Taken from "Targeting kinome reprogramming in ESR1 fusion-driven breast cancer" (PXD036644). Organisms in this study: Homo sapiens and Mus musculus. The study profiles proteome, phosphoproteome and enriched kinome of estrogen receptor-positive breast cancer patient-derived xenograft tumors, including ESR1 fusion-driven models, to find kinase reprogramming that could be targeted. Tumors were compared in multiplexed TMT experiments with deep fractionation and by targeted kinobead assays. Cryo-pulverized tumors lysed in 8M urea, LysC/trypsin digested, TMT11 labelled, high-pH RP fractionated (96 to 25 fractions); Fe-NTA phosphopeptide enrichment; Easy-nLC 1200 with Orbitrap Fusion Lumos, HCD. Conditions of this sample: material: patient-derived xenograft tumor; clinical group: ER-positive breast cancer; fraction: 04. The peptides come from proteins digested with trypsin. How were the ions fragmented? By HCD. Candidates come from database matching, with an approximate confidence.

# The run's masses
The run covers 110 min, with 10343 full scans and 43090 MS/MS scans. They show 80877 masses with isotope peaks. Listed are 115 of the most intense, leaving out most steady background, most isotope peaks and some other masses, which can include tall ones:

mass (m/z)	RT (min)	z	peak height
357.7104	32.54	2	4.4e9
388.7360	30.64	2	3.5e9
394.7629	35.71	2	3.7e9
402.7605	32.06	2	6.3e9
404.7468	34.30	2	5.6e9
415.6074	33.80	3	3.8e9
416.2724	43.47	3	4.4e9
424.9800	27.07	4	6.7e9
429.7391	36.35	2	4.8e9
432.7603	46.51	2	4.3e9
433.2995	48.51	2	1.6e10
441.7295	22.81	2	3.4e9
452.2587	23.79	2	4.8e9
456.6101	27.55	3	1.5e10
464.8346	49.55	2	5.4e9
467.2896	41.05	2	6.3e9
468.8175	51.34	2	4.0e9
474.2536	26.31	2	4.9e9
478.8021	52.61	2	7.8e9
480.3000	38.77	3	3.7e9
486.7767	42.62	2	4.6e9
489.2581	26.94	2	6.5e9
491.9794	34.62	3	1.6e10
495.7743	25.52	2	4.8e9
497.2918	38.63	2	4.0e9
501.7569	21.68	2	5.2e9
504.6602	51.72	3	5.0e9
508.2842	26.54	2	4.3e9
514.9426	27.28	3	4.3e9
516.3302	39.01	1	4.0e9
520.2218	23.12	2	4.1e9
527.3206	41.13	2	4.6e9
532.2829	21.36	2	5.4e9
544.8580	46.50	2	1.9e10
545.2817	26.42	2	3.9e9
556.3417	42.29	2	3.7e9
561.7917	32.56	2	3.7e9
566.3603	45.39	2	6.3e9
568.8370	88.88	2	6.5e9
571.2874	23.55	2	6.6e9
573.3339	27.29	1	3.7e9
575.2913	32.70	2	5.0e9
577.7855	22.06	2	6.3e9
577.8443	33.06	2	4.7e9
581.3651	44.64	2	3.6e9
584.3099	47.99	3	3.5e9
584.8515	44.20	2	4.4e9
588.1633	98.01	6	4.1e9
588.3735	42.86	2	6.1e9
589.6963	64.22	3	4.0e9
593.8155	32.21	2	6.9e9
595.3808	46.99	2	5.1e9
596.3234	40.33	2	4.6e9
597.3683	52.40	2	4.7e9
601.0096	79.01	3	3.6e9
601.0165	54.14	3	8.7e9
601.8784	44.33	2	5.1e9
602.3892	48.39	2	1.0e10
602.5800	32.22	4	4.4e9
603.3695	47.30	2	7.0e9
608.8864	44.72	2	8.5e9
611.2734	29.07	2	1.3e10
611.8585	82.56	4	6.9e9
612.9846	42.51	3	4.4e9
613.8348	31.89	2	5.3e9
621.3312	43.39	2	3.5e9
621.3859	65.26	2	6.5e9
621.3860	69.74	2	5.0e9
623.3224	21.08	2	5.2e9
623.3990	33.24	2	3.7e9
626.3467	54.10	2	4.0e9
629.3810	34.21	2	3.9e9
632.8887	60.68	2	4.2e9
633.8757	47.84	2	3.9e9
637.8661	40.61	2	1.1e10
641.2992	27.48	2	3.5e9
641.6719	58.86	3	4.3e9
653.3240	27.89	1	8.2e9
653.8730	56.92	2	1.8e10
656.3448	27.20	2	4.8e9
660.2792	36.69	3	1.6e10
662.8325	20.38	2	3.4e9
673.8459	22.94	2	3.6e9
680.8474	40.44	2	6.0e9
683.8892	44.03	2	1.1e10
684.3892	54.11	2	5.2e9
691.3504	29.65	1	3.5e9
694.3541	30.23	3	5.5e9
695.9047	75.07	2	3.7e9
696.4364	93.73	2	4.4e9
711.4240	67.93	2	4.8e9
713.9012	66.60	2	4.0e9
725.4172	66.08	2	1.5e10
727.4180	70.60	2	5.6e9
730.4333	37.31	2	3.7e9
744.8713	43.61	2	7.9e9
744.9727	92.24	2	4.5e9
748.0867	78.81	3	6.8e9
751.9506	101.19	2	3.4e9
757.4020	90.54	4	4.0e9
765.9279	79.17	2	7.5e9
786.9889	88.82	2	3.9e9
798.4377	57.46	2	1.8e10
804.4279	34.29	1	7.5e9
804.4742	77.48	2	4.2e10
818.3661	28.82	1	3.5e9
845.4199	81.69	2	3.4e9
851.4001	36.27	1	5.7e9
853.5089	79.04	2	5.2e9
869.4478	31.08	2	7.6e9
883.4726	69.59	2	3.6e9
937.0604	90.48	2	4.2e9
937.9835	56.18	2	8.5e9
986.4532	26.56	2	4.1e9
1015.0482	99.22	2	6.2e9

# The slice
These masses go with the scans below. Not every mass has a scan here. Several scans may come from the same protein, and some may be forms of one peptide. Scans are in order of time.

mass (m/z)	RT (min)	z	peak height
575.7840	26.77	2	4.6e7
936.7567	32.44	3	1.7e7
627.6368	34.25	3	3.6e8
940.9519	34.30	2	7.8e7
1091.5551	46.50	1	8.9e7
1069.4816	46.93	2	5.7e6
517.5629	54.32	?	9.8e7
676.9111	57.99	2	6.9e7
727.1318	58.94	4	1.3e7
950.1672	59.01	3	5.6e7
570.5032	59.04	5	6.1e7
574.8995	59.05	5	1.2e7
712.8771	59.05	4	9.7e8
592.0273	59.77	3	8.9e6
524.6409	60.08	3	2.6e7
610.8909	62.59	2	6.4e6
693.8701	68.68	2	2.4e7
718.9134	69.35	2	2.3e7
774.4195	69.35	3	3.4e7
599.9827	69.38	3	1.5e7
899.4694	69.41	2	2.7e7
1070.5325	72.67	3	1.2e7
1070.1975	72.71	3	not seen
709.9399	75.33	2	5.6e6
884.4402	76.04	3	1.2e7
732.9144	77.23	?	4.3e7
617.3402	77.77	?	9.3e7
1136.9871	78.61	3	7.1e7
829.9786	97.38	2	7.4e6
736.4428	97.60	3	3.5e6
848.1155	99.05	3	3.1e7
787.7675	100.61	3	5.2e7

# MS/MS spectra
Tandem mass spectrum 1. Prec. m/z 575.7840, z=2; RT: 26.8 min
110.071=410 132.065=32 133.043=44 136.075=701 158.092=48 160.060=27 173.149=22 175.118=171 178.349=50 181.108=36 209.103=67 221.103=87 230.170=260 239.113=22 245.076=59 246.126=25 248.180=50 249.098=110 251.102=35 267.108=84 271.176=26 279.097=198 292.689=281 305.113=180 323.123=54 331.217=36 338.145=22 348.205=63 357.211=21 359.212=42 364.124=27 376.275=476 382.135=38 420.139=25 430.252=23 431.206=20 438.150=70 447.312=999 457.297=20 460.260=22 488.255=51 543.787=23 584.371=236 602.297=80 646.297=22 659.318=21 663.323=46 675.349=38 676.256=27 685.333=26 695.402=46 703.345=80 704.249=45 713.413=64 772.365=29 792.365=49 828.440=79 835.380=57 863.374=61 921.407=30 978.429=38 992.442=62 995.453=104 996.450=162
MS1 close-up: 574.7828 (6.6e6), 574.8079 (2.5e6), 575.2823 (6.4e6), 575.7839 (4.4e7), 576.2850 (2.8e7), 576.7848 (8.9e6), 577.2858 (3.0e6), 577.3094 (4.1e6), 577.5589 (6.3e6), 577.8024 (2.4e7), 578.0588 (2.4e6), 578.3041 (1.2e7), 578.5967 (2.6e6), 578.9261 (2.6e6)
Assignments: 175.118: y1; 663.323: y5; 792.365: y6; 359.212: b1; 488.255: b2; 602.297: b3; 703.345: b4; 863.374: b5; 158.092: y1-NH3; 271.176: y2-NH3; 431.206: y3-NH3; 646.297: y5-NH3; 685.333: b4-H2O; 331.217: a1; 460.260: a2; 675.349: a4; 835.380: a5; 133.043: C(cam) immonium; 230.170: cleaved tag
Match: [+229.1629]-EENTC[+57.0215]LR
Confidence in the match: 90%
Alternative assignments: nothing close
Protein: Sortilin-related receptor (Sorl1, O88307, Mus musculus)

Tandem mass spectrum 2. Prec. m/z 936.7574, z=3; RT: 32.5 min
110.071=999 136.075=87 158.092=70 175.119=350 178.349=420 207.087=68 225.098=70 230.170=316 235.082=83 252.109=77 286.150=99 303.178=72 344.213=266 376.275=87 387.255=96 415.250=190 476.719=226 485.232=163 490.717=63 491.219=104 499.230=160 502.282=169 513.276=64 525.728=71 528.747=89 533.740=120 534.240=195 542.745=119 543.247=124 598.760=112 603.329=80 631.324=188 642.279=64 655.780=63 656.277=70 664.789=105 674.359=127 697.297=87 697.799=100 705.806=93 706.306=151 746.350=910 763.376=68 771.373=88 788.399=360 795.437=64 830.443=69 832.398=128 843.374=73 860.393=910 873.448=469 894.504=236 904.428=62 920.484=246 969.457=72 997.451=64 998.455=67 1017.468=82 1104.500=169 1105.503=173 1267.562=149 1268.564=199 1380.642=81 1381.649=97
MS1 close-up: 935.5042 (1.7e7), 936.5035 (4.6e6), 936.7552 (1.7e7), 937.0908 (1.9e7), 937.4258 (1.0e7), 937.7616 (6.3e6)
Assignments: 175.119: y1; 303.178: y2; 674.359: y6; 788.399: y7; 1017.468: y9; 1104.500: y10; 1267.562: y11; 1380.642: y12; 344.213: b1; 415.250: b2; 502.282: b3; 631.324: b4; 746.350: b5; 860.393: b6; 997.451: b7; 499.230: b7^2; 542.745: b8^2; 158.092: y1-NH3; 286.150: y2-NH3; 513.276: y4-NH3; 771.373: y7-NH3; 843.374: b6-NH3; 490.717: b7-NH3^2; 533.740: b8-H2O^2; 655.780: b10-NH3^2; 705.806: b11-H2O^2; 387.255: a2; 603.329: a4; 832.398: a6; 969.457: a7; 207.087: int. HS-H2O; 225.098: int. HS; 252.109: int. NH; 110.071: H immonium; 136.075: Y immonium; 230.170: cleaved tag; 543.247: b8^2 13C; 656.277: b10-NH3^2 13C; 706.306: b11-H2O^2 13C; 998.455: b7 13C; 1105.503: y10 13C; 1268.564: y11 13C; 1381.649: y12 13C
Match: [+229.1629]-NASEDNHSENTLYSNDNGSNLQR
Confidence in the match: 99%
Alternative assignments: nothing close
Protein: Serum response factor-binding protein 1 (SRFBP1, Q8NEF9, Homo sapiens)

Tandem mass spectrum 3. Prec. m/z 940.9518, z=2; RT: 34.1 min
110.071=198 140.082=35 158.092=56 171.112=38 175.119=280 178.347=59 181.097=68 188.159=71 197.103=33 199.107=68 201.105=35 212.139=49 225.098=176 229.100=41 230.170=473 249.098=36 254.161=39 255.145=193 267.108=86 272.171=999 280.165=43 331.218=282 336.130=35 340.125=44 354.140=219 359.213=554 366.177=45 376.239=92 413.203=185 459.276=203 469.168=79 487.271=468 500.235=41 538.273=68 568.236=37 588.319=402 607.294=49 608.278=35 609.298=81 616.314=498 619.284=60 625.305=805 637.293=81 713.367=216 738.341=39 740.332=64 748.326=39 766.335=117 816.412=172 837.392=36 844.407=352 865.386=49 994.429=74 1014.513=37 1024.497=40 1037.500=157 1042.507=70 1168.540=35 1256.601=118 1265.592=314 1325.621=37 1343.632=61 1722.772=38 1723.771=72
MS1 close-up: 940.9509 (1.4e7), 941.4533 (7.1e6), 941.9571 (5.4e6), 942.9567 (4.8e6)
Assignments: 175.119: y1; 272.171: y2; 538.273: y4; 625.305: y5; 740.332: y6; 1037.500: y9; 1168.540: y10; 1265.592: y11; 359.213: b1; 487.271: b2; 616.314: b3; 713.367: b4; 844.407: b5; 1042.507: b7; 1256.601: b9; 1343.632: b10; 158.092: y1-NH3; 254.161: y2-H2O; 255.145: y2-NH3; 607.294: y5-H2O; 608.278: y5-NH3; 1024.497: b7-H2O; 1325.621: b10-H2O; 331.218: a1; 459.276: a2; 588.319: a3; 816.412: a5; 1014.513: a7; 171.112: int. PT-CO; 181.097: int. PT-H2O; 197.103: int. SH-CO; 199.107: int. PT; 201.105: int. PM-CO; 225.098: int. SH; 229.100: int. PM; 249.098: int. HE-H2O; 267.108: int. HE; 336.130: int. SHE-H2O; 340.125: int. DSH; 354.140: int. SHE; 413.203: int. PTVD; 469.168: int. DSHE; 500.235: int. PTVDS; 637.293: int. PTVDSH; 110.071: H immonium; 230.170: cleaved tag
Match: [+229.1629]-EQEPMPTVDSHEPR
Confidence in the match: 99%
Alternative assignments: nothing close
Protein: Jupiter microtubule associated homolog 2 (JPT2, Q9H910, Homo sapiens)

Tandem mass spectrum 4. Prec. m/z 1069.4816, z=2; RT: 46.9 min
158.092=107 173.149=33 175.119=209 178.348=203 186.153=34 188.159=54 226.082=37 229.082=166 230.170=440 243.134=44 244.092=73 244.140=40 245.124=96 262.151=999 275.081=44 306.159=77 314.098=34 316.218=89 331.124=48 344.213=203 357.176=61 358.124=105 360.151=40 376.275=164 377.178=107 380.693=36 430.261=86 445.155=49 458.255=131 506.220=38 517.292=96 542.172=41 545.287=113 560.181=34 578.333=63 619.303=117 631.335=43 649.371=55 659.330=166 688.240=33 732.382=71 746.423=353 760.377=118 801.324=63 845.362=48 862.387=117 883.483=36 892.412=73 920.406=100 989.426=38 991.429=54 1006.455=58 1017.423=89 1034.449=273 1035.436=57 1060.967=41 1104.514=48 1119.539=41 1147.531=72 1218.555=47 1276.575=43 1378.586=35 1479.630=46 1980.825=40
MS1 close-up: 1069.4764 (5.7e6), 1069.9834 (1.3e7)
Assignments: 175.119: y1; 262.151: y2; 377.178: y3; 506.220: y4; 619.303: y5; 862.387: y7; 991.429: y8; 1104.514: y9; 1218.555: y10; 1378.586: y11; 1479.630: y12; 344.213: b1; 458.255: b2; 545.287: b3; 659.330: b4; 760.377: b5; 920.406: b6; 1034.449: b7; 1147.531: b8; 1276.575: b9; 158.092: y1-NH3; 244.140: y2-H2O; 245.124: y2-NH3; 360.151: y3-NH3; 845.362: y7-NH3; 1017.423: b7-NH3; 316.218: a1; 430.261: a2; 517.292: a3; 631.335: a4; 732.382: a5; 892.412: a6; 1006.455: a7; 1119.539: a8; 1060.967: precursor-NH3^2; 226.082: int. EN-H2O; 243.134: int. IE; 244.092: int. EN; 275.081: int. C[+57.0215]N; 357.176: int. NIE; 230.170: cleaved tag
Match: [+229.1629]-NNSNTC[+57.0215]NIENELEDSR
Confidence in the match: 99%
Alternative assignments: nothing close
Protein: ATPase family AAA domain-containing protein 2 (ATAD2, Q6PL18, Homo sapiens)

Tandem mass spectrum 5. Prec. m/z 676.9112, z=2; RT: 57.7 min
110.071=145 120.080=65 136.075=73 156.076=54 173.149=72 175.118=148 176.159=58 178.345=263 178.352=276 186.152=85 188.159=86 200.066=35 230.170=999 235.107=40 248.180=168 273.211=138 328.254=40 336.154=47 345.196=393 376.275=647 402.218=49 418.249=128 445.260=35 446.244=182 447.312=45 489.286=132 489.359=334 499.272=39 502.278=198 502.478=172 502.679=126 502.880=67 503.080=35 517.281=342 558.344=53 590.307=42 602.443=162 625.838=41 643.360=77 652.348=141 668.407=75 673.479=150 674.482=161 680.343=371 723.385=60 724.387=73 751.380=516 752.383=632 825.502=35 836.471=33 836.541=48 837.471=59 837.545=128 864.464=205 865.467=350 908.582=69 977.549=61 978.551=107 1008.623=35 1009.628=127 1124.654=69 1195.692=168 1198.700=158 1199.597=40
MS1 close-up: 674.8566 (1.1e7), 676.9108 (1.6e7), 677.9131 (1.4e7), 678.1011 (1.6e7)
Assignments: 376.275: y1; 489.359: y2; 602.443: y3; 673.479: y4; 836.541: y5; 1008.623: y7; 345.196: b1; 446.244: b2; 517.281: b3; 680.343: b4; 751.380: b5; 864.464: b6; 977.549: b7; 499.272: b3-H2O; 418.249: a2; 489.286: a3; 652.348: a4; 723.385: a5; 836.471: a6; 336.154: int. TAY; 136.075: Y immonium; 230.170: cleaved tag
Match: [+229.1629]-DTAYAIIK[+229.1629]
Confidence in the match: 99%
Alternative assignments: nothing close
Protein: ATPase family AAA domain-containing protein 2 (ATAD2, Q6PL18, Homo sapiens)

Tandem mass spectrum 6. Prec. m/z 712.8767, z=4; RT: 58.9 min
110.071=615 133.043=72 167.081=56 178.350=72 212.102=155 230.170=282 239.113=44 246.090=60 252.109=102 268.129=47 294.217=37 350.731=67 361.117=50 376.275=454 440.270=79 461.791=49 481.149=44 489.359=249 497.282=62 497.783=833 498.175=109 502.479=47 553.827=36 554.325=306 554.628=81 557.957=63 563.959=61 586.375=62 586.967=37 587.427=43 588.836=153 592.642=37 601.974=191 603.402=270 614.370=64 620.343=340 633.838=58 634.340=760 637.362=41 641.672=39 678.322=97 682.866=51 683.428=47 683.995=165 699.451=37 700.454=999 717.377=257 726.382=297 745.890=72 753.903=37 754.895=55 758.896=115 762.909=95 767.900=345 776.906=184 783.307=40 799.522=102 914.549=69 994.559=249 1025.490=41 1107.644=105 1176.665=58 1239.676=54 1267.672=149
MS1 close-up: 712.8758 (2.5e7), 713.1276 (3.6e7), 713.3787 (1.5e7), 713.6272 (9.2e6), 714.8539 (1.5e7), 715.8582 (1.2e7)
Assignments: 376.275: y1; 489.359: y2; 603.402: y3; 700.454: y4; 350.731: y4^2; 799.522: y5; 914.549: y6; 587.427: b1; 294.217: b1^2; 440.270: b3^2; 994.559: b4; 497.783: b4^2; 1107.644: b5; 554.325: b5^2; 1267.672: b6; 634.340: b6^2; 682.866: b7^2; 726.382: b8^2; 776.906: b9^2; 563.959: b10^3; 601.974: b11^3; 1025.490: b13^2; 683.995: b13^3; 586.375: y3-NH3; 683.428: y4-NH3; 717.377: b8-H2O^2; 767.900: b9-H2O^2; 1239.676: a6; 212.102: int. PN; 239.113: int. TH; 246.090: int. NM; 252.109: int. HN; 361.117: int. NMD; 498.175: int. HNMD; 110.071: H immonium; 133.043: C(cam) immonium; 230.170: cleaved tag
Match: [+229.1629]-K[+229.1629]YEDIC[+57.0215]PSTHNMDVPNIK[+229.1629]
Confidence in the match: 99%
Alternative assignments: nothing close
Protein: Eukaryotic translation initiation factor 5A-1 (EIF5A, P63241, Homo sapiens) (or a close relative)

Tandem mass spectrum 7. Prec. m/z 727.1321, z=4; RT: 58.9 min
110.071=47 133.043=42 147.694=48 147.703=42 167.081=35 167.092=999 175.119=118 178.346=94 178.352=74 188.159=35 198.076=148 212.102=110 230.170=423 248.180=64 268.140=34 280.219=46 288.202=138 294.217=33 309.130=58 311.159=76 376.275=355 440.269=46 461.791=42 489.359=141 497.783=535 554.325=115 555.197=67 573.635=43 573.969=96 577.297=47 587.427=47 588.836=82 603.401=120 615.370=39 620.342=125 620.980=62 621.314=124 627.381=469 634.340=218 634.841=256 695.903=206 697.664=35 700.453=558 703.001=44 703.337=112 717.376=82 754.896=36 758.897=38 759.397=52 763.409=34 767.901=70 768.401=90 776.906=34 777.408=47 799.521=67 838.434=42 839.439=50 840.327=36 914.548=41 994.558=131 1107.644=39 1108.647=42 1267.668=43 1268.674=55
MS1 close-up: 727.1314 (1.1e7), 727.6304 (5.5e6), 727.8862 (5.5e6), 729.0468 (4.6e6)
Against scan 6, the neutral mass is about 57.02 Da heavier. Shared peaks include scan 6's b6^2, b9^2, y1, y2, y3, y4, y5 and y6. Moved by the same mass, divided by the ion's charge: that scan's b11^3 to 620.980, b13^3 to 703.001.
Assignments: 376.275: y1; 489.359: y2; 603.401: y3; 700.453: y4; 799.521: y5; 914.548: y6; 587.427: b1; 294.217: b1^2; 440.269: b3^2; 994.558: b4; 497.783: b4^2; 1107.644: b5; 554.325: b5^2; 1267.668: b6; 634.340: b6^2; 776.906: b9^2; 620.980: b11^3; 703.001: b13^3; 717.376: b8-H2O^2; 767.901: b9-H2O^2; 555.197: int. H[+57.0215]NMD; 110.071: H immonium; 133.043: C(cam) immonium; 230.170: cleaved tag; 621.314: b11^3 13C; 634.841: b6^2 13C; 768.401: b9-H2O^2 13C; 777.408: b9^2 13C; 1108.647: b5 13C; 1268.674: b6 13C
Match: [+229.1629]-K[+229.1629]YEDIC[+57.0215]PSTH[+57.0215]NMDVPNIK[+229.1629]
Confidence in the match: 70%
Alternative assignments: nothing close
Protein: Eukaryotic translation initiation factor 5A-1 (EIF5A, P63241, Homo sapiens) (or a close relative), if the peptide is right

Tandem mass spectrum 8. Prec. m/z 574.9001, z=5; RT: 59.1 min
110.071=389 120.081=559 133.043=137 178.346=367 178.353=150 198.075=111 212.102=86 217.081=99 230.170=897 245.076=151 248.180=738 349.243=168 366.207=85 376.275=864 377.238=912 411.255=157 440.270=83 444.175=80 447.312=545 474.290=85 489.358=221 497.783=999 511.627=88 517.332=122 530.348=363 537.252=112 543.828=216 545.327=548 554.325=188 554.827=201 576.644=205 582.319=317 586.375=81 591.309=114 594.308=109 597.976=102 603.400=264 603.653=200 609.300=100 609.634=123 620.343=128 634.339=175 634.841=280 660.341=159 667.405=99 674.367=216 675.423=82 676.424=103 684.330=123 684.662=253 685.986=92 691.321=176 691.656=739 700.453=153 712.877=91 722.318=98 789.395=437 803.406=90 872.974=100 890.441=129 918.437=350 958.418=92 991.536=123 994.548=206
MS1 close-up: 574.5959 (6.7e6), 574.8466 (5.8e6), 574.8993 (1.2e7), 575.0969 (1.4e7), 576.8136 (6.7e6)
Compared with scan 6, this peptide measures about 21.99 Da heavier. Shared peaks include that scan's b3^2, b4^2, b5^2, b6^2, y1, y2, y3 and y4. Shifted by that mass, divided by the ion's charge: scan 6's b13^3 to 691.321.
Assignments: 376.275: y1; 489.358: y2; 603.400: y3; 700.453: y4; 591.309: y8^2; 440.270: b3^2; 497.783: b4^2; 554.325: b5^2; 634.339: b6^2; 691.321: b13^3; 586.375: y3-NH3; 110.071: H immonium; 133.043: C(cam) immonium; 230.170: cleaved tag; 554.827: b5^2 13C
Match: [+229.1629]-K[+229.1629]YEDIC[+57.0215]PSTHNMDVPNIK[+229.1629] with a sodium ion in place of a proton (+21.982 Da) (unlocalised)
Confidence in the match: 90%
Alternative assignments: nothing close
Protein: Eukaryotic translation initiation factor 5A-1 (EIF5A, P63241, Homo sapiens) (or a close relative)

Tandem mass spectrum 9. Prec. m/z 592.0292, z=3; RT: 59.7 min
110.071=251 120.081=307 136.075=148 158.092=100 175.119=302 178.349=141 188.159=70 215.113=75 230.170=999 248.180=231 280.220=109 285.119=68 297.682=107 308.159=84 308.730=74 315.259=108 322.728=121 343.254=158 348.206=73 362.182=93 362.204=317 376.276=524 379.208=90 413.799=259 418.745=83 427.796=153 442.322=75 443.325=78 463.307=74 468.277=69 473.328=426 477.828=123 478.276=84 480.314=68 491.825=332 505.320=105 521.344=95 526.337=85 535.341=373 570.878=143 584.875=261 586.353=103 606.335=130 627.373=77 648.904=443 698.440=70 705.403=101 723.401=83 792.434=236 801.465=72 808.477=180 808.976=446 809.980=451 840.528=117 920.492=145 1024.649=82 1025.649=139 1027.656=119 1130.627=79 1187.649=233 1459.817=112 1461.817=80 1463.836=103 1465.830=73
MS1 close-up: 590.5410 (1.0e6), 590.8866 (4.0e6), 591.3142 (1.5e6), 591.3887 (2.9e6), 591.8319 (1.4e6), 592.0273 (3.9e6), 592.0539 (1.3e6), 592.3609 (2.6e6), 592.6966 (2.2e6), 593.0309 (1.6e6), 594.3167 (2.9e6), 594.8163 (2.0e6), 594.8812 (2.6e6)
Assignments: 175.119: y1; 379.208: y3; 478.276: y4; 606.335: y5; 705.403: y6; 792.434: y7; 920.492: y8; 1130.627: y10; 1187.649: y11; 322.728: b2^2; 427.796: b4^2; 491.825: b5^2; 535.341: b6^2; 584.875: b7^2; 648.904: b8^2; 698.440: b9^2; 158.092: y1-NH3; 215.113: y2-NH3; 362.182: y3-NH3; 526.337: b6-H2O^2; 586.353: precursor-NH3^3; 120.081: F immonium; 230.170: cleaved tag
Match: [+229.1629]-K[+229.1629]GPLQSVQVFGR
Confidence in the match: 99%
Alternative assignments: nothing close
Protein: Small ribosomal subunit protein uS9 (RPS16, P62249, Homo sapiens)

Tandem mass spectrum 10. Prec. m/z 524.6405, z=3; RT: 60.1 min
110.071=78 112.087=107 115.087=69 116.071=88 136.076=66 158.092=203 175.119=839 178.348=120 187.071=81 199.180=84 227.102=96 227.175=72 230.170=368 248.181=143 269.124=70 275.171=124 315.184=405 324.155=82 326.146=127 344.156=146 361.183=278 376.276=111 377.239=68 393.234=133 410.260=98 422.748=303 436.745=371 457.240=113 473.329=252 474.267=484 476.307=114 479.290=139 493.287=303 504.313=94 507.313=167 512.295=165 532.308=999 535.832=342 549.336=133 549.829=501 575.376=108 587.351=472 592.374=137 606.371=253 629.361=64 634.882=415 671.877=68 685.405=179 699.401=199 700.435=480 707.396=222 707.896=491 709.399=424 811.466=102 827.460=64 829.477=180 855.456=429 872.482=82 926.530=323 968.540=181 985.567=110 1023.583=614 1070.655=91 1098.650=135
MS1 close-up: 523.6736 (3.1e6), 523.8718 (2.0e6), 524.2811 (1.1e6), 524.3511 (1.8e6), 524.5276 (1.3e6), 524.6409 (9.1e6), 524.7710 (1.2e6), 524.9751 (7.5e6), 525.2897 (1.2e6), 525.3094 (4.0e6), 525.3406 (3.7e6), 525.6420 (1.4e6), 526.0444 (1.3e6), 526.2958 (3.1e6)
Assignments: 175.119: y1; 361.183: y3; 474.267: y4; 587.351: y5; 700.435: y6; 829.477: y7; 926.530: y8; 1023.583: y9; 512.295: y9^2; 393.234: b1; 549.336: b2; 275.171: b2^2; 872.482: b5; 436.745: b5^2; 985.567: b6; 493.287: b6^2; 1098.650: b7; 549.829: b7^2; 606.371: b8^2; 634.882: b9^2; 699.401: b10^2; 158.092: y1-NH3; 344.156: y3-NH3; 457.240: y4-NH3; 811.466: y7-H2O; 532.308: b2-NH3; 629.361: b3-NH3; 315.184: b3-NH3^2; 855.456: b5-NH3; 968.540: b6-NH3; 1070.655: a7; 187.071: int. GE; 199.180: int. LL-CO; 227.102: int. PE; 227.175: int. LL; 324.155: int. PPE; 112.087: R-NH3 immonium; 136.076: Y immonium; 230.170: cleaved tag
Match: [+229.1629]-YRPPELLLGER
Confidence in the match: 99%
Alternative assignments: nothing close
Protein: Isoform 2 of Cyclin-dependent kinase 9 (CDK9, P50750-2, Homo sapiens) (or a close relative)

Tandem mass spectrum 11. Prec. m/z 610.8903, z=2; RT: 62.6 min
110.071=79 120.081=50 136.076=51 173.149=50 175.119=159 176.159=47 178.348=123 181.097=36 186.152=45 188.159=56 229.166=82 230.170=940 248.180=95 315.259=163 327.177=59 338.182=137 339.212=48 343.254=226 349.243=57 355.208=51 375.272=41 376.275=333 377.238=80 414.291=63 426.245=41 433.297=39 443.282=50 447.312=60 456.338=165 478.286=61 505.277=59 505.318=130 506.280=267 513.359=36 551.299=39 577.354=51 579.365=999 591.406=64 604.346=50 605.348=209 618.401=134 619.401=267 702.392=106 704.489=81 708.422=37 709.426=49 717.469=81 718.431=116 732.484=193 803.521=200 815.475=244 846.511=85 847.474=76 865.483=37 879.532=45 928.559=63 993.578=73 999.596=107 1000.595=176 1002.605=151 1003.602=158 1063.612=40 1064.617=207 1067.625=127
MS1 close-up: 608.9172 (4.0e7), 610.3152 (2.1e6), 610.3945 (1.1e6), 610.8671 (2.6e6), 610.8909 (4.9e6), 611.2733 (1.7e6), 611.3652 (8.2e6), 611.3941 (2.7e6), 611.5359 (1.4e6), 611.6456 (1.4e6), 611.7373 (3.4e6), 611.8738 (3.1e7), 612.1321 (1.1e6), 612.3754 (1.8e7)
Assignments: 376.275: y1; 433.297: y2; 708.422: y4; 343.254: b1; 414.291: b2; 513.359: b3; 315.259: a1; 120.081: F immonium; 230.170: cleaved tag
Match: [+229.1629]-IAVFQGK[+229.1629]
Confidence in the match: 90%
Alternative assignments: nothing close
Protein: Serum response factor-binding protein 1 (SRFBP1, Q8NEF9, Homo sapiens)

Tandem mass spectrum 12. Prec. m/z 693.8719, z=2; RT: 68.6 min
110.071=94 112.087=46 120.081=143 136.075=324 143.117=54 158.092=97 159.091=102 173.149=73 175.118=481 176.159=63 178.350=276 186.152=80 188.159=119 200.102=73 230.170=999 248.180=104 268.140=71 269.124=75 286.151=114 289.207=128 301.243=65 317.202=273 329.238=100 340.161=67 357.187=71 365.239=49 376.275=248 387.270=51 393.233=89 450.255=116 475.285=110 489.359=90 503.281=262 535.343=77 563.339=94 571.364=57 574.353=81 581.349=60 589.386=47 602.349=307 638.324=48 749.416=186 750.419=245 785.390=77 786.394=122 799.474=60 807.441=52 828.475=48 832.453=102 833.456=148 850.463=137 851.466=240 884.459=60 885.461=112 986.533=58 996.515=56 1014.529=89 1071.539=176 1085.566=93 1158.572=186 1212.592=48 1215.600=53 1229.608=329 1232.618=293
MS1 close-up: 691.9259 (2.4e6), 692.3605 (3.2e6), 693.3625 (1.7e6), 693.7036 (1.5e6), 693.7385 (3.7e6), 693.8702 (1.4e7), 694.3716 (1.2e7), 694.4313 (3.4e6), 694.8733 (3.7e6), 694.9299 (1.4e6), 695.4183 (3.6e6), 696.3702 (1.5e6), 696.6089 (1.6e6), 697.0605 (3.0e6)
Assignments: 175.118: y1; 638.324: y5; 785.390: y6; 884.459: y7; 317.202: b1; 503.281: b2; 602.349: b3; 749.416: b4; 850.463: b5; 158.092: y1-NH3; 286.151: y2-NH3; 357.187: y3-NH3; 832.453: b5-H2O; 289.207: a1; 475.285: a2; 574.353: a3; 112.087: R-NH3 immonium; 120.081: F immonium; 136.075: Y immonium; 159.091: W immonium; 230.170: cleaved tag
Match: [+229.1629]-SWVFTYAQR
Confidence in the match: 99%
Alternative assignments: nothing close
Protein: SPRY domain-containing protein 4 (SPRYD4, Q8WW59, Homo sapiens)

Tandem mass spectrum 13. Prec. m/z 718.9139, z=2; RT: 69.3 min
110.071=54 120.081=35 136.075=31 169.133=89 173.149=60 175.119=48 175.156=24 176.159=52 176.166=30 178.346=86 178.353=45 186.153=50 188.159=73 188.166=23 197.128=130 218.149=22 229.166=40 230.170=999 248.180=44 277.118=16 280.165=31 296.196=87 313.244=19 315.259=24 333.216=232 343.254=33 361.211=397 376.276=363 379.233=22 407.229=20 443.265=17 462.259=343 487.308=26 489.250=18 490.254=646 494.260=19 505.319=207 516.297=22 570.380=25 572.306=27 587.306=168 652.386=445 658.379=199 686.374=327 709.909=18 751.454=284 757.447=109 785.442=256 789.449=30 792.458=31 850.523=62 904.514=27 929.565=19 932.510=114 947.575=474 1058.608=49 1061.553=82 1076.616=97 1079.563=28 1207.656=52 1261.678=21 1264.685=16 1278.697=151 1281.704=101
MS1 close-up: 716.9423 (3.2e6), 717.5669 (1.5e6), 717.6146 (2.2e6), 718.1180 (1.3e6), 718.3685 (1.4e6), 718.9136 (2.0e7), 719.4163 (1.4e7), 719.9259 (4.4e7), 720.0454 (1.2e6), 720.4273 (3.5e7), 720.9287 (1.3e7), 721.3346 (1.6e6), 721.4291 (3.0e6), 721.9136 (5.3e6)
Assignments: 376.276: y1; 505.319: y2; 652.386: y3; 751.454: y4; 850.523: y5; 947.575: y6; 1076.616: y7; 361.211: b1; 490.254: b2; 587.306: b3; 686.374: b4; 785.442: b5; 932.510: b6; 1061.553: b7; 487.308: y2-H2O; 929.565: y6-H2O; 1058.608: y7-H2O; 333.216: a1; 462.259: a2; 658.379: a4; 757.447: a5; 904.514: a6; 709.909: precursor-H2O^2; 169.133: int. PV-CO; 197.128: int. PV; 277.118: int. FE; 296.196: int. PVV; 443.265: int. PVVF; 572.306: int. PVVFE; 120.081: F immonium; 230.170: cleaved tag
Match: [+229.1629]-MEPVVFEK[+229.1629]
Confidence in the match: 99%
Alternative assignments: nothing close
Protein: Stromal membrane-associated protein 2 (Smap2, Q7TN29, Mus musculus)

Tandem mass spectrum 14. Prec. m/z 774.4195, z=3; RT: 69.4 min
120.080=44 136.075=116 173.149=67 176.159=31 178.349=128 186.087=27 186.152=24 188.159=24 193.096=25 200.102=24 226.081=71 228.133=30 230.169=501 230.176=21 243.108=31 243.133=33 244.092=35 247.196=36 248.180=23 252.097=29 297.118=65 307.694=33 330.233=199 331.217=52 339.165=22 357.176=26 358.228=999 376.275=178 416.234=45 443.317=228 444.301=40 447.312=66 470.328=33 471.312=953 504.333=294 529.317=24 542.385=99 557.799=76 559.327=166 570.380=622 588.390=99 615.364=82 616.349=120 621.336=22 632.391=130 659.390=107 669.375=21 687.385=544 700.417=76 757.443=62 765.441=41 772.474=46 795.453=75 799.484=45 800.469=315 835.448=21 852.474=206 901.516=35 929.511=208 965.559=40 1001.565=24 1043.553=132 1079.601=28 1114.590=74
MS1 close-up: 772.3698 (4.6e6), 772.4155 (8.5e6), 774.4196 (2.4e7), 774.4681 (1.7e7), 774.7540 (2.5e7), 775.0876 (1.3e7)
Assignments: 376.275: y1; 447.312: y2; 504.333: y3; 632.391: y4; 795.453: y5; 852.474: y6; 965.559: y7; 1079.601: y8; 331.217: b1; 444.301: b2; 559.327: b3; 616.349: b4; 687.385: b5; 800.469: b6; 929.511: b7; 1043.553: b8; 1114.590: b9; 615.364: y4-NH3; 835.448: y6-NH3; 669.375: b5-H2O; 659.390: a5; 772.474: a6; 901.516: a7; 244.092: int. DGA; 339.165: int. LEN-H2O; 357.176: int. LEN; 136.075: Y immonium; 230.169: cleaved tag
Match: [+229.1629]-TLDGALENAQNLGYQGAK[+229.1629]
Confidence in the match: 99%
Alternative assignments: nothing close
Protein: Protein-glucosylgalactosylhydroxylysine glucosidase (PGGHG, Q32M88, Homo sapiens)

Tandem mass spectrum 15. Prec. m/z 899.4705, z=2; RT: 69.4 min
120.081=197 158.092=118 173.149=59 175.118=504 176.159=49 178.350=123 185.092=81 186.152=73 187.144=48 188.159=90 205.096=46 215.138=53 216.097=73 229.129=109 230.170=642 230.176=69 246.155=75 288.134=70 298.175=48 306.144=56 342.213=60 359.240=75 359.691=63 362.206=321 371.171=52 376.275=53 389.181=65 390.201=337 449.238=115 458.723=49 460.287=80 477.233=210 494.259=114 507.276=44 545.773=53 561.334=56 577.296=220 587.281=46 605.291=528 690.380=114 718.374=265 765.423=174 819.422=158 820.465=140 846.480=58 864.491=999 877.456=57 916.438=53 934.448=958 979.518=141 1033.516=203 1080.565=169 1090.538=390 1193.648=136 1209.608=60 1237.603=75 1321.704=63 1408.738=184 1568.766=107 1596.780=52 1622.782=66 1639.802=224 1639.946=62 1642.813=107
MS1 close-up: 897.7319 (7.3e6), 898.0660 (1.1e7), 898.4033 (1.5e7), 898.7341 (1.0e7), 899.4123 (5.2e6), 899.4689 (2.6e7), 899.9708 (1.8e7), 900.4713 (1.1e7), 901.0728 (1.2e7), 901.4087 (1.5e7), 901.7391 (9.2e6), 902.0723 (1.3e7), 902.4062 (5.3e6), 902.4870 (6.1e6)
Assignments: 175.118: y1; 246.155: y2; 359.240: y3; 460.287: y4; 561.334: y5; 765.423: y7; 864.491: y8; 979.518: y9; 1080.565: y10; 1193.648: y11; 1321.704: y12; 1408.738: y13; 390.201: b1; 477.233: b2; 605.291: b3; 718.374: b4; 819.422: b5; 934.448: b6; 1033.516: b7; 1090.538: b8; 1237.603: b9; 158.092: y1-NH3; 229.129: y2-NH3; 342.213: y3-NH3; 846.480: y8-H2O; 587.281: b3-H2O; 916.438: b6-H2O; 362.206: a1; 449.238: a2; 577.296: a3; 690.380: a4; 1209.608: a9; 187.144: int. LT-CO; 205.096: int. GF; 215.138: int. LT; 216.097: int. SQ; 288.134: int. GFT-H2O; 306.144: int. GFT; 120.081: F immonium; 230.170: cleaved tag
Match: [+229.1629]-C[+57.0215]SQLTDVGFTTLAR
Confidence in the match: 99%
Alternative assignments: nothing close
Protein: F-box/LRR-repeat protein 20 (FBXL20, Q96IG2, Homo sapiens)

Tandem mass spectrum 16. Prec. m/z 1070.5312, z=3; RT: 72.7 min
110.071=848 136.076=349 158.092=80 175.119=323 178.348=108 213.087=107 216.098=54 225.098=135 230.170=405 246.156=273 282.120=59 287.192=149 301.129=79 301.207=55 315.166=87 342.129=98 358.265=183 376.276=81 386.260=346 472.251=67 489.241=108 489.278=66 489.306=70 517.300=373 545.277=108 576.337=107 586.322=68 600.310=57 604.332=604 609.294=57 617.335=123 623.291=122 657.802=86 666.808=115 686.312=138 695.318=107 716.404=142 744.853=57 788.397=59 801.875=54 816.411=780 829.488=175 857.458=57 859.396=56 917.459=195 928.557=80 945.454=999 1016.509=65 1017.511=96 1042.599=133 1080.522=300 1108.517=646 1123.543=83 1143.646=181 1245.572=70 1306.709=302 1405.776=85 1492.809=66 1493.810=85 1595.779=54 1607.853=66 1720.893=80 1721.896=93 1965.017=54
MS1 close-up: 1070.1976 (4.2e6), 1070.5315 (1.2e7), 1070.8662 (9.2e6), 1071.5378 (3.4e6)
Assignments: 175.119: y1; 489.278: y4; 617.335: y5; 716.404: y6; 829.488: y7; 928.557: y8; 1042.599: y9; 1143.646: y10; 1306.709: y11; 1405.776: y12; 1492.809: y13; 1965.017: y18; 287.192: b1; 386.260: b2; 517.300: b3; 604.332: b4; 816.411: b6; 945.454: b7; 1108.517: b8; 1245.572: b9; 623.291: b9^2; 666.808: b10^2; 695.318: b11^2; 744.853: b12^2; 801.875: b13^2; 859.396: b14^2; 158.092: y1-NH3; 472.251: y4-NH3; 600.310: y5-NH3; 586.322: b4-H2O; 657.802: b10-H2O^2; 686.312: b11-H2O^2; 358.265: a2; 489.306: a3; 576.337: a4; 917.459: a7; 1080.522: a8; 213.087: int. PD; 216.098: int. TN; 225.098: int. HS; 282.120: int. HSG; 301.129: int. YH; 315.166: int. TNV; 342.129: int. PDE; 110.071: H immonium; 136.076: Y immonium; 230.170: cleaved tag; 1493.810: y13 13C
Match: [+229.1629]-GVMSPDEYHSGVNN[+0.9840]SVYTNVLVQNSLR
Confidence in the match: 60%
Alternative assignments: [+229.1629]-GVMSPDEYHSGVNNSVYTNVLVQNSLR at M+1 (prob. 30%)
Protein: Protein-glucosylgalactosylhydroxylysine glucosidase (PGGHG, Q32M88, Homo sapiens)

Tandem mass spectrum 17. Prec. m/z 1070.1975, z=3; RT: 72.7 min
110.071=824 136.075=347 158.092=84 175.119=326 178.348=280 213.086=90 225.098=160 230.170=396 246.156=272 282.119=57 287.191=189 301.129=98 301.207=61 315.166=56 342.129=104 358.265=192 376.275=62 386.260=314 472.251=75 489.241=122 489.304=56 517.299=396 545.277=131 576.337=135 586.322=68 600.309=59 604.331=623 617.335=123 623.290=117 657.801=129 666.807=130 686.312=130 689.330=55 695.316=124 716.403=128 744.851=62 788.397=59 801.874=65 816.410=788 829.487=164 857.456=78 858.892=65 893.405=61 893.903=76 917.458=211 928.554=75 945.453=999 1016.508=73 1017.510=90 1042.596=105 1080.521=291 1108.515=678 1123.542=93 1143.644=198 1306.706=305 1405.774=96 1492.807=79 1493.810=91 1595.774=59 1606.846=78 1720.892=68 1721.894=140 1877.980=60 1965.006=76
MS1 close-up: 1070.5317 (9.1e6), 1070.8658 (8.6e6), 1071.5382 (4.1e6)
Assignments: 175.119: y1; 617.335: y5; 716.403: y6; 829.487: y7; 928.554: y8; 1042.596: y9; 1143.644: y10; 1306.706: y11; 1405.774: y12; 1492.807: y13; 1606.846: y14; 1720.892: y15; 287.191: b1; 386.260: b2; 517.299: b3; 604.331: b4; 816.410: b6; 945.453: b7; 1108.515: b8; 623.290: b9^2; 666.807: b10^2; 695.316: b11^2; 744.851: b12^2; 801.874: b13^2; 858.892: b14^2; 158.092: y1-NH3; 472.251: y4-NH3; 600.309: y5-NH3; 586.322: b4-H2O; 657.801: b10-H2O^2; 686.312: b11-H2O^2; 893.405: b15-H2O^2; 893.903: b15-NH3^2; 358.265: a2; 489.304: a3; 576.337: a4; 917.458: a7; 1080.521: a8; 213.086: int. PD; 225.098: int. HS; 282.119: int. HSG; 301.129: int. YH; 315.166: int. TNV; 342.129: int. PDE; 110.071: H immonium; 136.075: Y immonium; 230.170: cleaved tag; 1493.810: y13 13C; 1721.894: y15 13C
Match: [+229.1629]-GVMSPDEYHSGVNNSVYTNVLVQNSLR
Confidence in the match: 99%
Alternative assignments: nothing close
Protein: Protein-glucosylgalactosylhydroxylysine glucosidase (PGGHG, Q32M88, Homo sapiens)

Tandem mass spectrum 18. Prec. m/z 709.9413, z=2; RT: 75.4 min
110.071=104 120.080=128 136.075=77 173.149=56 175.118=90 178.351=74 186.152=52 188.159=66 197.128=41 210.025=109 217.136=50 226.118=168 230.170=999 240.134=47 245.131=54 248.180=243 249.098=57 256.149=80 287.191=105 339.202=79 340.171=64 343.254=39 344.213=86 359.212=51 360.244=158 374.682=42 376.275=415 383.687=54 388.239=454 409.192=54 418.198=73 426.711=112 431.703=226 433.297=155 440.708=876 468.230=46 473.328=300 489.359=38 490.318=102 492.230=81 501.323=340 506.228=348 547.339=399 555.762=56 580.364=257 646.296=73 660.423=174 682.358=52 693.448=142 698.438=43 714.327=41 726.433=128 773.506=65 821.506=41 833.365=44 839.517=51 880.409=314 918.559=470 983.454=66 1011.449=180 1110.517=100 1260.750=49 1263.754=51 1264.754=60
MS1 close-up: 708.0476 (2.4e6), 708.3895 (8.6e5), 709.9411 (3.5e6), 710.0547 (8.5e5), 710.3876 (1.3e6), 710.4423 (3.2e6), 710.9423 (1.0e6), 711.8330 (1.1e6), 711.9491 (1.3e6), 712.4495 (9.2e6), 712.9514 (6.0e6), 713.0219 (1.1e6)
Assignments: 376.275: y1; 433.297: y2; 580.364: y3; 693.448: y4; 821.506: y5; 918.559: y6; 287.191: b1; 388.239: b2; 501.323: b3; 726.433: b5; 839.517: b6; 360.244: a2; 473.328: a3; 698.438: a5; 339.202: int. IPQ; 120.080: F immonium; 230.170: cleaved tag
Match: [+229.1629]-GTIPQIFGK[+229.1629]
Confidence in the match: 99%
Alternative assignments: nothing close
Protein: Vacuolar protein sorting-associated protein 33A (VPS33A, Q96AX1, Homo sapiens)

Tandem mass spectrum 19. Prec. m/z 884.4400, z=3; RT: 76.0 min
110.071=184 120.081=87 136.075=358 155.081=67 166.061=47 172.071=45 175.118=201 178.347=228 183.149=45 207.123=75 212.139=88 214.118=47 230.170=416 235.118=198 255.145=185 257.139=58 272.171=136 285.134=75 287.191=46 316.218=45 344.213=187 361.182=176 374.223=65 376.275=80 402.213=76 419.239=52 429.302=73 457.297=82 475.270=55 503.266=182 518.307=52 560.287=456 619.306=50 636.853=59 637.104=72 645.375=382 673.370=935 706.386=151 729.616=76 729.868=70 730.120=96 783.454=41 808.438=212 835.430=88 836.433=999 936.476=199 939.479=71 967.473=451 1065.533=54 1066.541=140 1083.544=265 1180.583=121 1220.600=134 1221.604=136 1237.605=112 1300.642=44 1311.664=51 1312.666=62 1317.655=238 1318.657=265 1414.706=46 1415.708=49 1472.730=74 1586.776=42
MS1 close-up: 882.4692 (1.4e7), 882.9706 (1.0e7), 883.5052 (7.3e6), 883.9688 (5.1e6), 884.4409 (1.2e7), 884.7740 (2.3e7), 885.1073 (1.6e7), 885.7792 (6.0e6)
Assignments: 175.118: y1; 272.171: y2; 419.239: y3; 518.307: y4; 706.386: y6; 835.430: y7; 936.476: y8; 1083.544: y9; 1220.600: y10; 1317.655: y11; 1414.706: y12; 287.191: b1; 374.223: b2; 503.266: b3; 560.287: b4; 673.370: b5; 836.433: b6; 967.473: b7; 1066.541: b8; 1180.583: b9; 1237.605: b10; 255.145: y2-NH3; 402.213: y3-NH3; 1065.533: y9-H2O; 475.270: a3; 645.375: a5; 808.438: a6; 939.479: a7; 155.081: int. GP; 172.071: int. NG; 207.123: int. PH-CO; 214.118: int. VN; 235.118: int. PH; 257.139: int. HF-CO; 285.134: int. HF; 110.071: H immonium; 120.081: F immonium; 136.075: Y immonium; 230.170: cleaved tag; 1221.604: y10 13C; 1318.657: y11 13C; 1415.708: y12 13C
Match: [+229.1629]-GSEGLYMVNGPPHFTESTVFPR
Confidence in the match: 99%
Alternative assignments: nothing close
Protein: Eukaryotic translation initiation factor 2A (EIF2A, Q9BY44, Homo sapiens)

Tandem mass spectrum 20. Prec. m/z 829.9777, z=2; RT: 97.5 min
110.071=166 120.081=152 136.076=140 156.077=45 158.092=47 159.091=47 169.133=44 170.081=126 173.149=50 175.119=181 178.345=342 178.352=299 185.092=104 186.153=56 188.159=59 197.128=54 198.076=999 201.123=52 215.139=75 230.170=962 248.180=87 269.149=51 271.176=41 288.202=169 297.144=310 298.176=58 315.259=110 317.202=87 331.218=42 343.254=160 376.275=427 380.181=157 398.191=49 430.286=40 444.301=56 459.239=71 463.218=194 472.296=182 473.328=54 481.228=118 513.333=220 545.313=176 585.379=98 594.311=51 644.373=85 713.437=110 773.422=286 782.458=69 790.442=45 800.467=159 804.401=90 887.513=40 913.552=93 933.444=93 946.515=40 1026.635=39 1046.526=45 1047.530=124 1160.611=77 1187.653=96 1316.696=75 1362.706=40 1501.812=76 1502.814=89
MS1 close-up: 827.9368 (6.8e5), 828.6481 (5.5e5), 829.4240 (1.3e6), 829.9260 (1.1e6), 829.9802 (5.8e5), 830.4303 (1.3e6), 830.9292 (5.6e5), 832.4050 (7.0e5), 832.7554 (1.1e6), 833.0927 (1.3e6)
Assignments: 175.119: y1; 288.202: y2; 946.515: y8; 1187.653: y10; 1316.696: y11; 343.254: b1; 472.296: b2; 585.379: b3; 713.437: b4; 800.467: b5; 913.552: b6; 1026.635: b7; 158.092: y1-NH3; 271.176: y2-NH3; 782.458: b5-H2O; 315.259: a1; 444.301: a2; 230.170: cleaved tag
Match: [+229.1629]-LELQSLLSEELR
Confidence in the match: 99%
Alternative assignments: nothing close
Protein: DNA helicase MCM9 (MCM9, Q9NXL9, Homo sapiens)

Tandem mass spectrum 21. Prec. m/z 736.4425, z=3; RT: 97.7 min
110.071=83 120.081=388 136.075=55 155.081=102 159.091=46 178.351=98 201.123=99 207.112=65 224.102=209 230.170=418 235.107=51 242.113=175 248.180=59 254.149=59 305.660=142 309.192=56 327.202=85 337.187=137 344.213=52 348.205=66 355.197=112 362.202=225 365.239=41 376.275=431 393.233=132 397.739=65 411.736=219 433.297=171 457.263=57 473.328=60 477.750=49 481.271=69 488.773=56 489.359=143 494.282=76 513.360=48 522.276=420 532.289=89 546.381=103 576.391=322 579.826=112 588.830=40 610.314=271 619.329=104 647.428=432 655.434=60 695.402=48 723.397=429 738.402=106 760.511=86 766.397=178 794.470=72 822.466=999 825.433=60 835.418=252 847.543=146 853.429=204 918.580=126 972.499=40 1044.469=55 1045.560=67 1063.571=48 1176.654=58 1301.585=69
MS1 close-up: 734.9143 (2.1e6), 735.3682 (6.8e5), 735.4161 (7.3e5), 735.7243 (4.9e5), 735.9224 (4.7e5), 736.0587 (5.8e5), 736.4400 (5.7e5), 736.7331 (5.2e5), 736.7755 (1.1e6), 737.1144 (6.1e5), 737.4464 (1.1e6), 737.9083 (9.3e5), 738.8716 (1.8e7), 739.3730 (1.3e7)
Assignments: 376.275: y1; 489.359: y2; 576.391: y3; 647.428: y4; 760.511: y5; 847.543: y6; 918.580: y7; 344.213: b1; 481.271: b2; 610.314: b3; 305.660: b3^2; 723.397: b4; 362.202: b4^2; 822.466: b5; 411.736: b5^2; 488.773: b7^2; 1063.571: b8; 532.289: b8^2; 1176.654: b9; 588.830: b9^2; 1045.560: b8-H2O; 579.826: b9-H2O^2; 695.402: a4; 794.470: a5; 155.081: int. PG; 201.123: int. SL; 224.102: int. PGS-H2O; 242.113: int. PGS; 254.149: int. VPG; 355.197: int. PGSL; 110.071: H immonium; 230.170: cleaved tag
Match: [+229.1629]-NHEIVPGSLIASIASLK[+229.1629]
Confidence in the match: 99%
Alternative assignments: nothing close
Protein: Serine/threonine-protein kinase RIO2 (RIOK2, Q9BVS4, Homo sapiens)

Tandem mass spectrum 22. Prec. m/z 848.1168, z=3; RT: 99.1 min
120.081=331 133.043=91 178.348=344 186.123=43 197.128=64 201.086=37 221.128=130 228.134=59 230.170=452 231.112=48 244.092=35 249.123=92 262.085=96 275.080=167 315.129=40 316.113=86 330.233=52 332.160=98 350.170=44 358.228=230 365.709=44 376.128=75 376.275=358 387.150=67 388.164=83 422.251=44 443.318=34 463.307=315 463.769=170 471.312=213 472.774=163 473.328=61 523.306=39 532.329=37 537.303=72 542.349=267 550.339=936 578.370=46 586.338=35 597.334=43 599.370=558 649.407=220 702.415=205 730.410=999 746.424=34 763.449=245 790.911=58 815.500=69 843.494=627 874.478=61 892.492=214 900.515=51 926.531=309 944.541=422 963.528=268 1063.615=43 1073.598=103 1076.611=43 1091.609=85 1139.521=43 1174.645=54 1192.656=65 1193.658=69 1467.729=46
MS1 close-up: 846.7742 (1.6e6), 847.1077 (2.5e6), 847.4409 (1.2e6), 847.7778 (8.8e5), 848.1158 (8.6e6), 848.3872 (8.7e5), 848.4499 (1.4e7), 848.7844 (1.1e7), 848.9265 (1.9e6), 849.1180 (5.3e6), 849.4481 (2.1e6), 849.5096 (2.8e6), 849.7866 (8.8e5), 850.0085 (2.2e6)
Assignments: 376.275: y1; 463.307: y2; 550.339: y3; 649.407: y4; 763.449: y5; 892.492: y6; 963.528: y7; 1076.611: y8; 358.228: b1; 471.312: b2; 542.349: b3; 599.370: b4; 730.410: b5; 843.494: b6; 944.541: b7; 1091.609: b8; 1192.656: b9; 532.329: y3-H2O; 746.424: y5-NH3; 874.478: y6-H2O; 926.531: b7-H2O; 1073.598: b8-H2O; 1174.645: b9-H2O; 330.233: a1; 443.318: a2; 702.415: a5; 815.500: a6; 1063.615: a8; 201.086: int. AE; 221.128: int. TF-CO; 228.134: int. NL; 231.112: int. TF-H2O; 244.092: int. EN; 249.123: int. TF; 262.085: int. TC[+57.0215]; 275.080: int. C[+57.0215]N; 315.129: int. AEN; 332.160: int. TFT-H2O; 350.170: int. TFT; 376.128: int. TC[+57.0215]N; 388.164: int. C[+57.0215]NL; 120.081: F immonium; 133.043: C(cam) immonium; 230.170: cleaved tag; 1193.658: b9 13C
Match: [+229.1629]-QLAGMITFTC[+57.0215]NLAENVSSK[+229.1629]
Confidence in the match: 99%
Alternative assignments: nothing close
Protein: Conserved oligomeric Golgi complex subunit 4 (COG4, Q9H9E3, Homo sapiens)

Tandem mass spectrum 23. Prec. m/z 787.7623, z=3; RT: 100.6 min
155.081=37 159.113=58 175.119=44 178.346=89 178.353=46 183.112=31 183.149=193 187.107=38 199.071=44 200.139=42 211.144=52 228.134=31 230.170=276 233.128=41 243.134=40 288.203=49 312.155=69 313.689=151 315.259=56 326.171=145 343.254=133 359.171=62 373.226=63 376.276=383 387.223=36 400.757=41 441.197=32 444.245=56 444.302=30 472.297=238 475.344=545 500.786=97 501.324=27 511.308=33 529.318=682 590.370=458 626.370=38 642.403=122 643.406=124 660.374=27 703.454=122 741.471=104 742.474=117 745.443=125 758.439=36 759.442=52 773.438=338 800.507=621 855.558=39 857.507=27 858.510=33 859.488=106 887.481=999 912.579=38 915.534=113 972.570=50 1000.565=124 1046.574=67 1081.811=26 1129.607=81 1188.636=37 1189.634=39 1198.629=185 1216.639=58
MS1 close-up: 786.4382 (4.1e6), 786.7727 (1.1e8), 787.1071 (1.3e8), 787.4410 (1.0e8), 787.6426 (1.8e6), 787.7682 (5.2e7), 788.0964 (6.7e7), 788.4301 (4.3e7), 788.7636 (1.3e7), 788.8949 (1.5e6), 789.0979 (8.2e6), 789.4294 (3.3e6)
Assignments: 376.276: y1; 475.344: y2; 590.370: y3; 703.454: y4; 800.507: y5; 400.757: y5^2; 915.534: y6; 1046.574: y7; 343.254: b1; 472.297: b2; 529.318: b3; 626.370: b4; 773.438: b5; 887.481: b6; 1000.565: b7; 1129.607: b8; 1216.639: b9; 511.308: b3-H2O; 1198.629: b9-H2O; 315.259: a1; 444.302: a2; 501.324: a3; 745.443: a5; 859.488: a6; 972.570: a7; 155.081: int. GP; 159.113: int. SV-CO; 183.149: int. PI-CO; 187.107: int. SV; 200.139: int. NI-CO; 211.144: int. PI; 228.134: int. NI; 243.134: int. IE; 326.171: int. DPI; 359.171: int. PFN; 441.197: int. DPID; 230.170: cleaved tag
Match: [+229.1629]-LEGPFNIESVMDPIDVK[+229.1629]
Confidence in the match: 99%
Alternative assignments: nothing close
Protein: Glypican-6 (GPC6, Q9Y625, Homo sapiens) (or a close relative)

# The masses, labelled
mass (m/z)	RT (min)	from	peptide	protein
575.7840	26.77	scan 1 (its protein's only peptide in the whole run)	[+229.1629]-EENTC[+57.0215]LR	Sorl1 (rests on one peptide)
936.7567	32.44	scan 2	[+229.1629]-NASEDNHSENTLYSNDNGSNLQR	SRFBP1
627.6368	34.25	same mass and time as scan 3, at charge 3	[+229.1629]-EQEPMPTVDSHEPR	JPT2
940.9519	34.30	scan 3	[+229.1629]-EQEPMPTVDSHEPR	JPT2
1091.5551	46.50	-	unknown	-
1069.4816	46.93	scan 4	[+229.1629]-NNSNTC[+57.0215]NIENELEDSR	ATAD2
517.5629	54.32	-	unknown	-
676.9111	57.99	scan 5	[+229.1629]-DTAYAIIK[+229.1629]	ATAD2
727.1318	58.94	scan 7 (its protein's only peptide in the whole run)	[+229.1629]-K[+229.1629]YEDIC[+57.0215]PSTH[+57.0215]NMDVPNIK[+229.1629] (uncertain)	EIF5A (or a close relative), if the peptide is right (rests on one peptide)
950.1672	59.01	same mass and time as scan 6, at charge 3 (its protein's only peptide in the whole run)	[+229.1629]-K[+229.1629]YEDIC[+57.0215]PSTHNMDVPNIK[+229.1629]	EIF5A (or a close relative) (rests on one peptide)
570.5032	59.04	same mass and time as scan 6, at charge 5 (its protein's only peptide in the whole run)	[+229.1629]-K[+229.1629]YEDIC[+57.0215]PSTHNMDVPNIK[+229.1629]	EIF5A (or a close relative) (rests on one peptide)
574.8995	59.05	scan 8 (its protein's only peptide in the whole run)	[+229.1629]-K[+229.1629]YEDIC[+57.0215]PSTHNMDVPNIK[+229.1629] + a sodium ion in place of a proton (+21.982 Da) (site open)	EIF5A (or a close relative) (rests on one peptide)
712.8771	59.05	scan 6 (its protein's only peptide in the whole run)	[+229.1629]-K[+229.1629]YEDIC[+57.0215]PSTHNMDVPNIK[+229.1629]	EIF5A (or a close relative) (rests on one peptide)
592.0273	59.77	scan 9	[+229.1629]-K[+229.1629]GPLQSVQVFGR	RPS16
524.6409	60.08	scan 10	[+229.1629]-YRPPELLLGER	CDK9 (or a close relative)
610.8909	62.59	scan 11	[+229.1629]-IAVFQGK[+229.1629]	SRFBP1
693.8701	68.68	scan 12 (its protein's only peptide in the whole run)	[+229.1629]-SWVFTYAQR	SPRYD4 (rests on one peptide)
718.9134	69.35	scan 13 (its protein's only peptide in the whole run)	[+229.1629]-MEPVVFEK[+229.1629]	Smap2 (rests on one peptide)
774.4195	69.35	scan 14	[+229.1629]-TLDGALENAQNLGYQGAK[+229.1629]	PGGHG
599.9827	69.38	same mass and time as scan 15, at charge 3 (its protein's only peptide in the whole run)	[+229.1629]-C[+57.0215]SQLTDVGFTTLAR	FBXL20 (rests on one peptide)
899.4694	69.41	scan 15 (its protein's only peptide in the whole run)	[+229.1629]-C[+57.0215]SQLTDVGFTTLAR	FBXL20 (rests on one peptide)
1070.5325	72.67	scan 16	[+229.1629]-GVMSPDEYHSGVNN[+0.9840]SVYTNVLVQNSLR (uncertain)	PGGHG
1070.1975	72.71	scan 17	[+229.1629]-GVMSPDEYHSGVNNSVYTNVLVQNSLR	PGGHG
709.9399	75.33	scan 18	[+229.1629]-GTIPQIFGK[+229.1629]	VPS33A
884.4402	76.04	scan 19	[+229.1629]-GSEGLYMVNGPPHFTESTVFPR	EIF2A
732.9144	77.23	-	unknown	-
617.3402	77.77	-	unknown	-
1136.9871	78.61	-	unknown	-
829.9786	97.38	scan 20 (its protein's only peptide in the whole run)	[+229.1629]-LELQSLLSEELR	MCM9 (rests on one peptide)
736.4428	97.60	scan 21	[+229.1629]-NHEIVPGSLIASIASLK[+229.1629]	RIOK2
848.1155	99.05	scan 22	[+229.1629]-QLAGMITFTC[+57.0215]NLAENVSSK[+229.1629]	COG4
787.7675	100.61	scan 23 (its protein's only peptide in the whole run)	[+229.1629]-LEGPFNIESVMDPIDVK[+229.1629]	GPC6 (or a close relative) (rests on one peptide)

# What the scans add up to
- Scans 2 and 11: 2 peptides of Serum response factor-binding protein 1 (SRFBP1, Q8NEF9, Homo sapiens). These scans cover residues 138-160 and 417-423 of its 429 residues.
- Scans 4 and 5: 2 peptides of ATPase family AAA domain-containing protein 2 (ATAD2, Q6PL18, Homo sapiens). These scans cover residues 1083-1090 and 1241-1256 of its 1390 residues.
- Scans 14, 16 and 17: 2 peptides of Protein-glucosylgalactosylhydroxylysine glucosidase (PGGHG, Q32M88, Homo sapiens). These scans cover residues 328-345 and 424-450 of its 737 residues.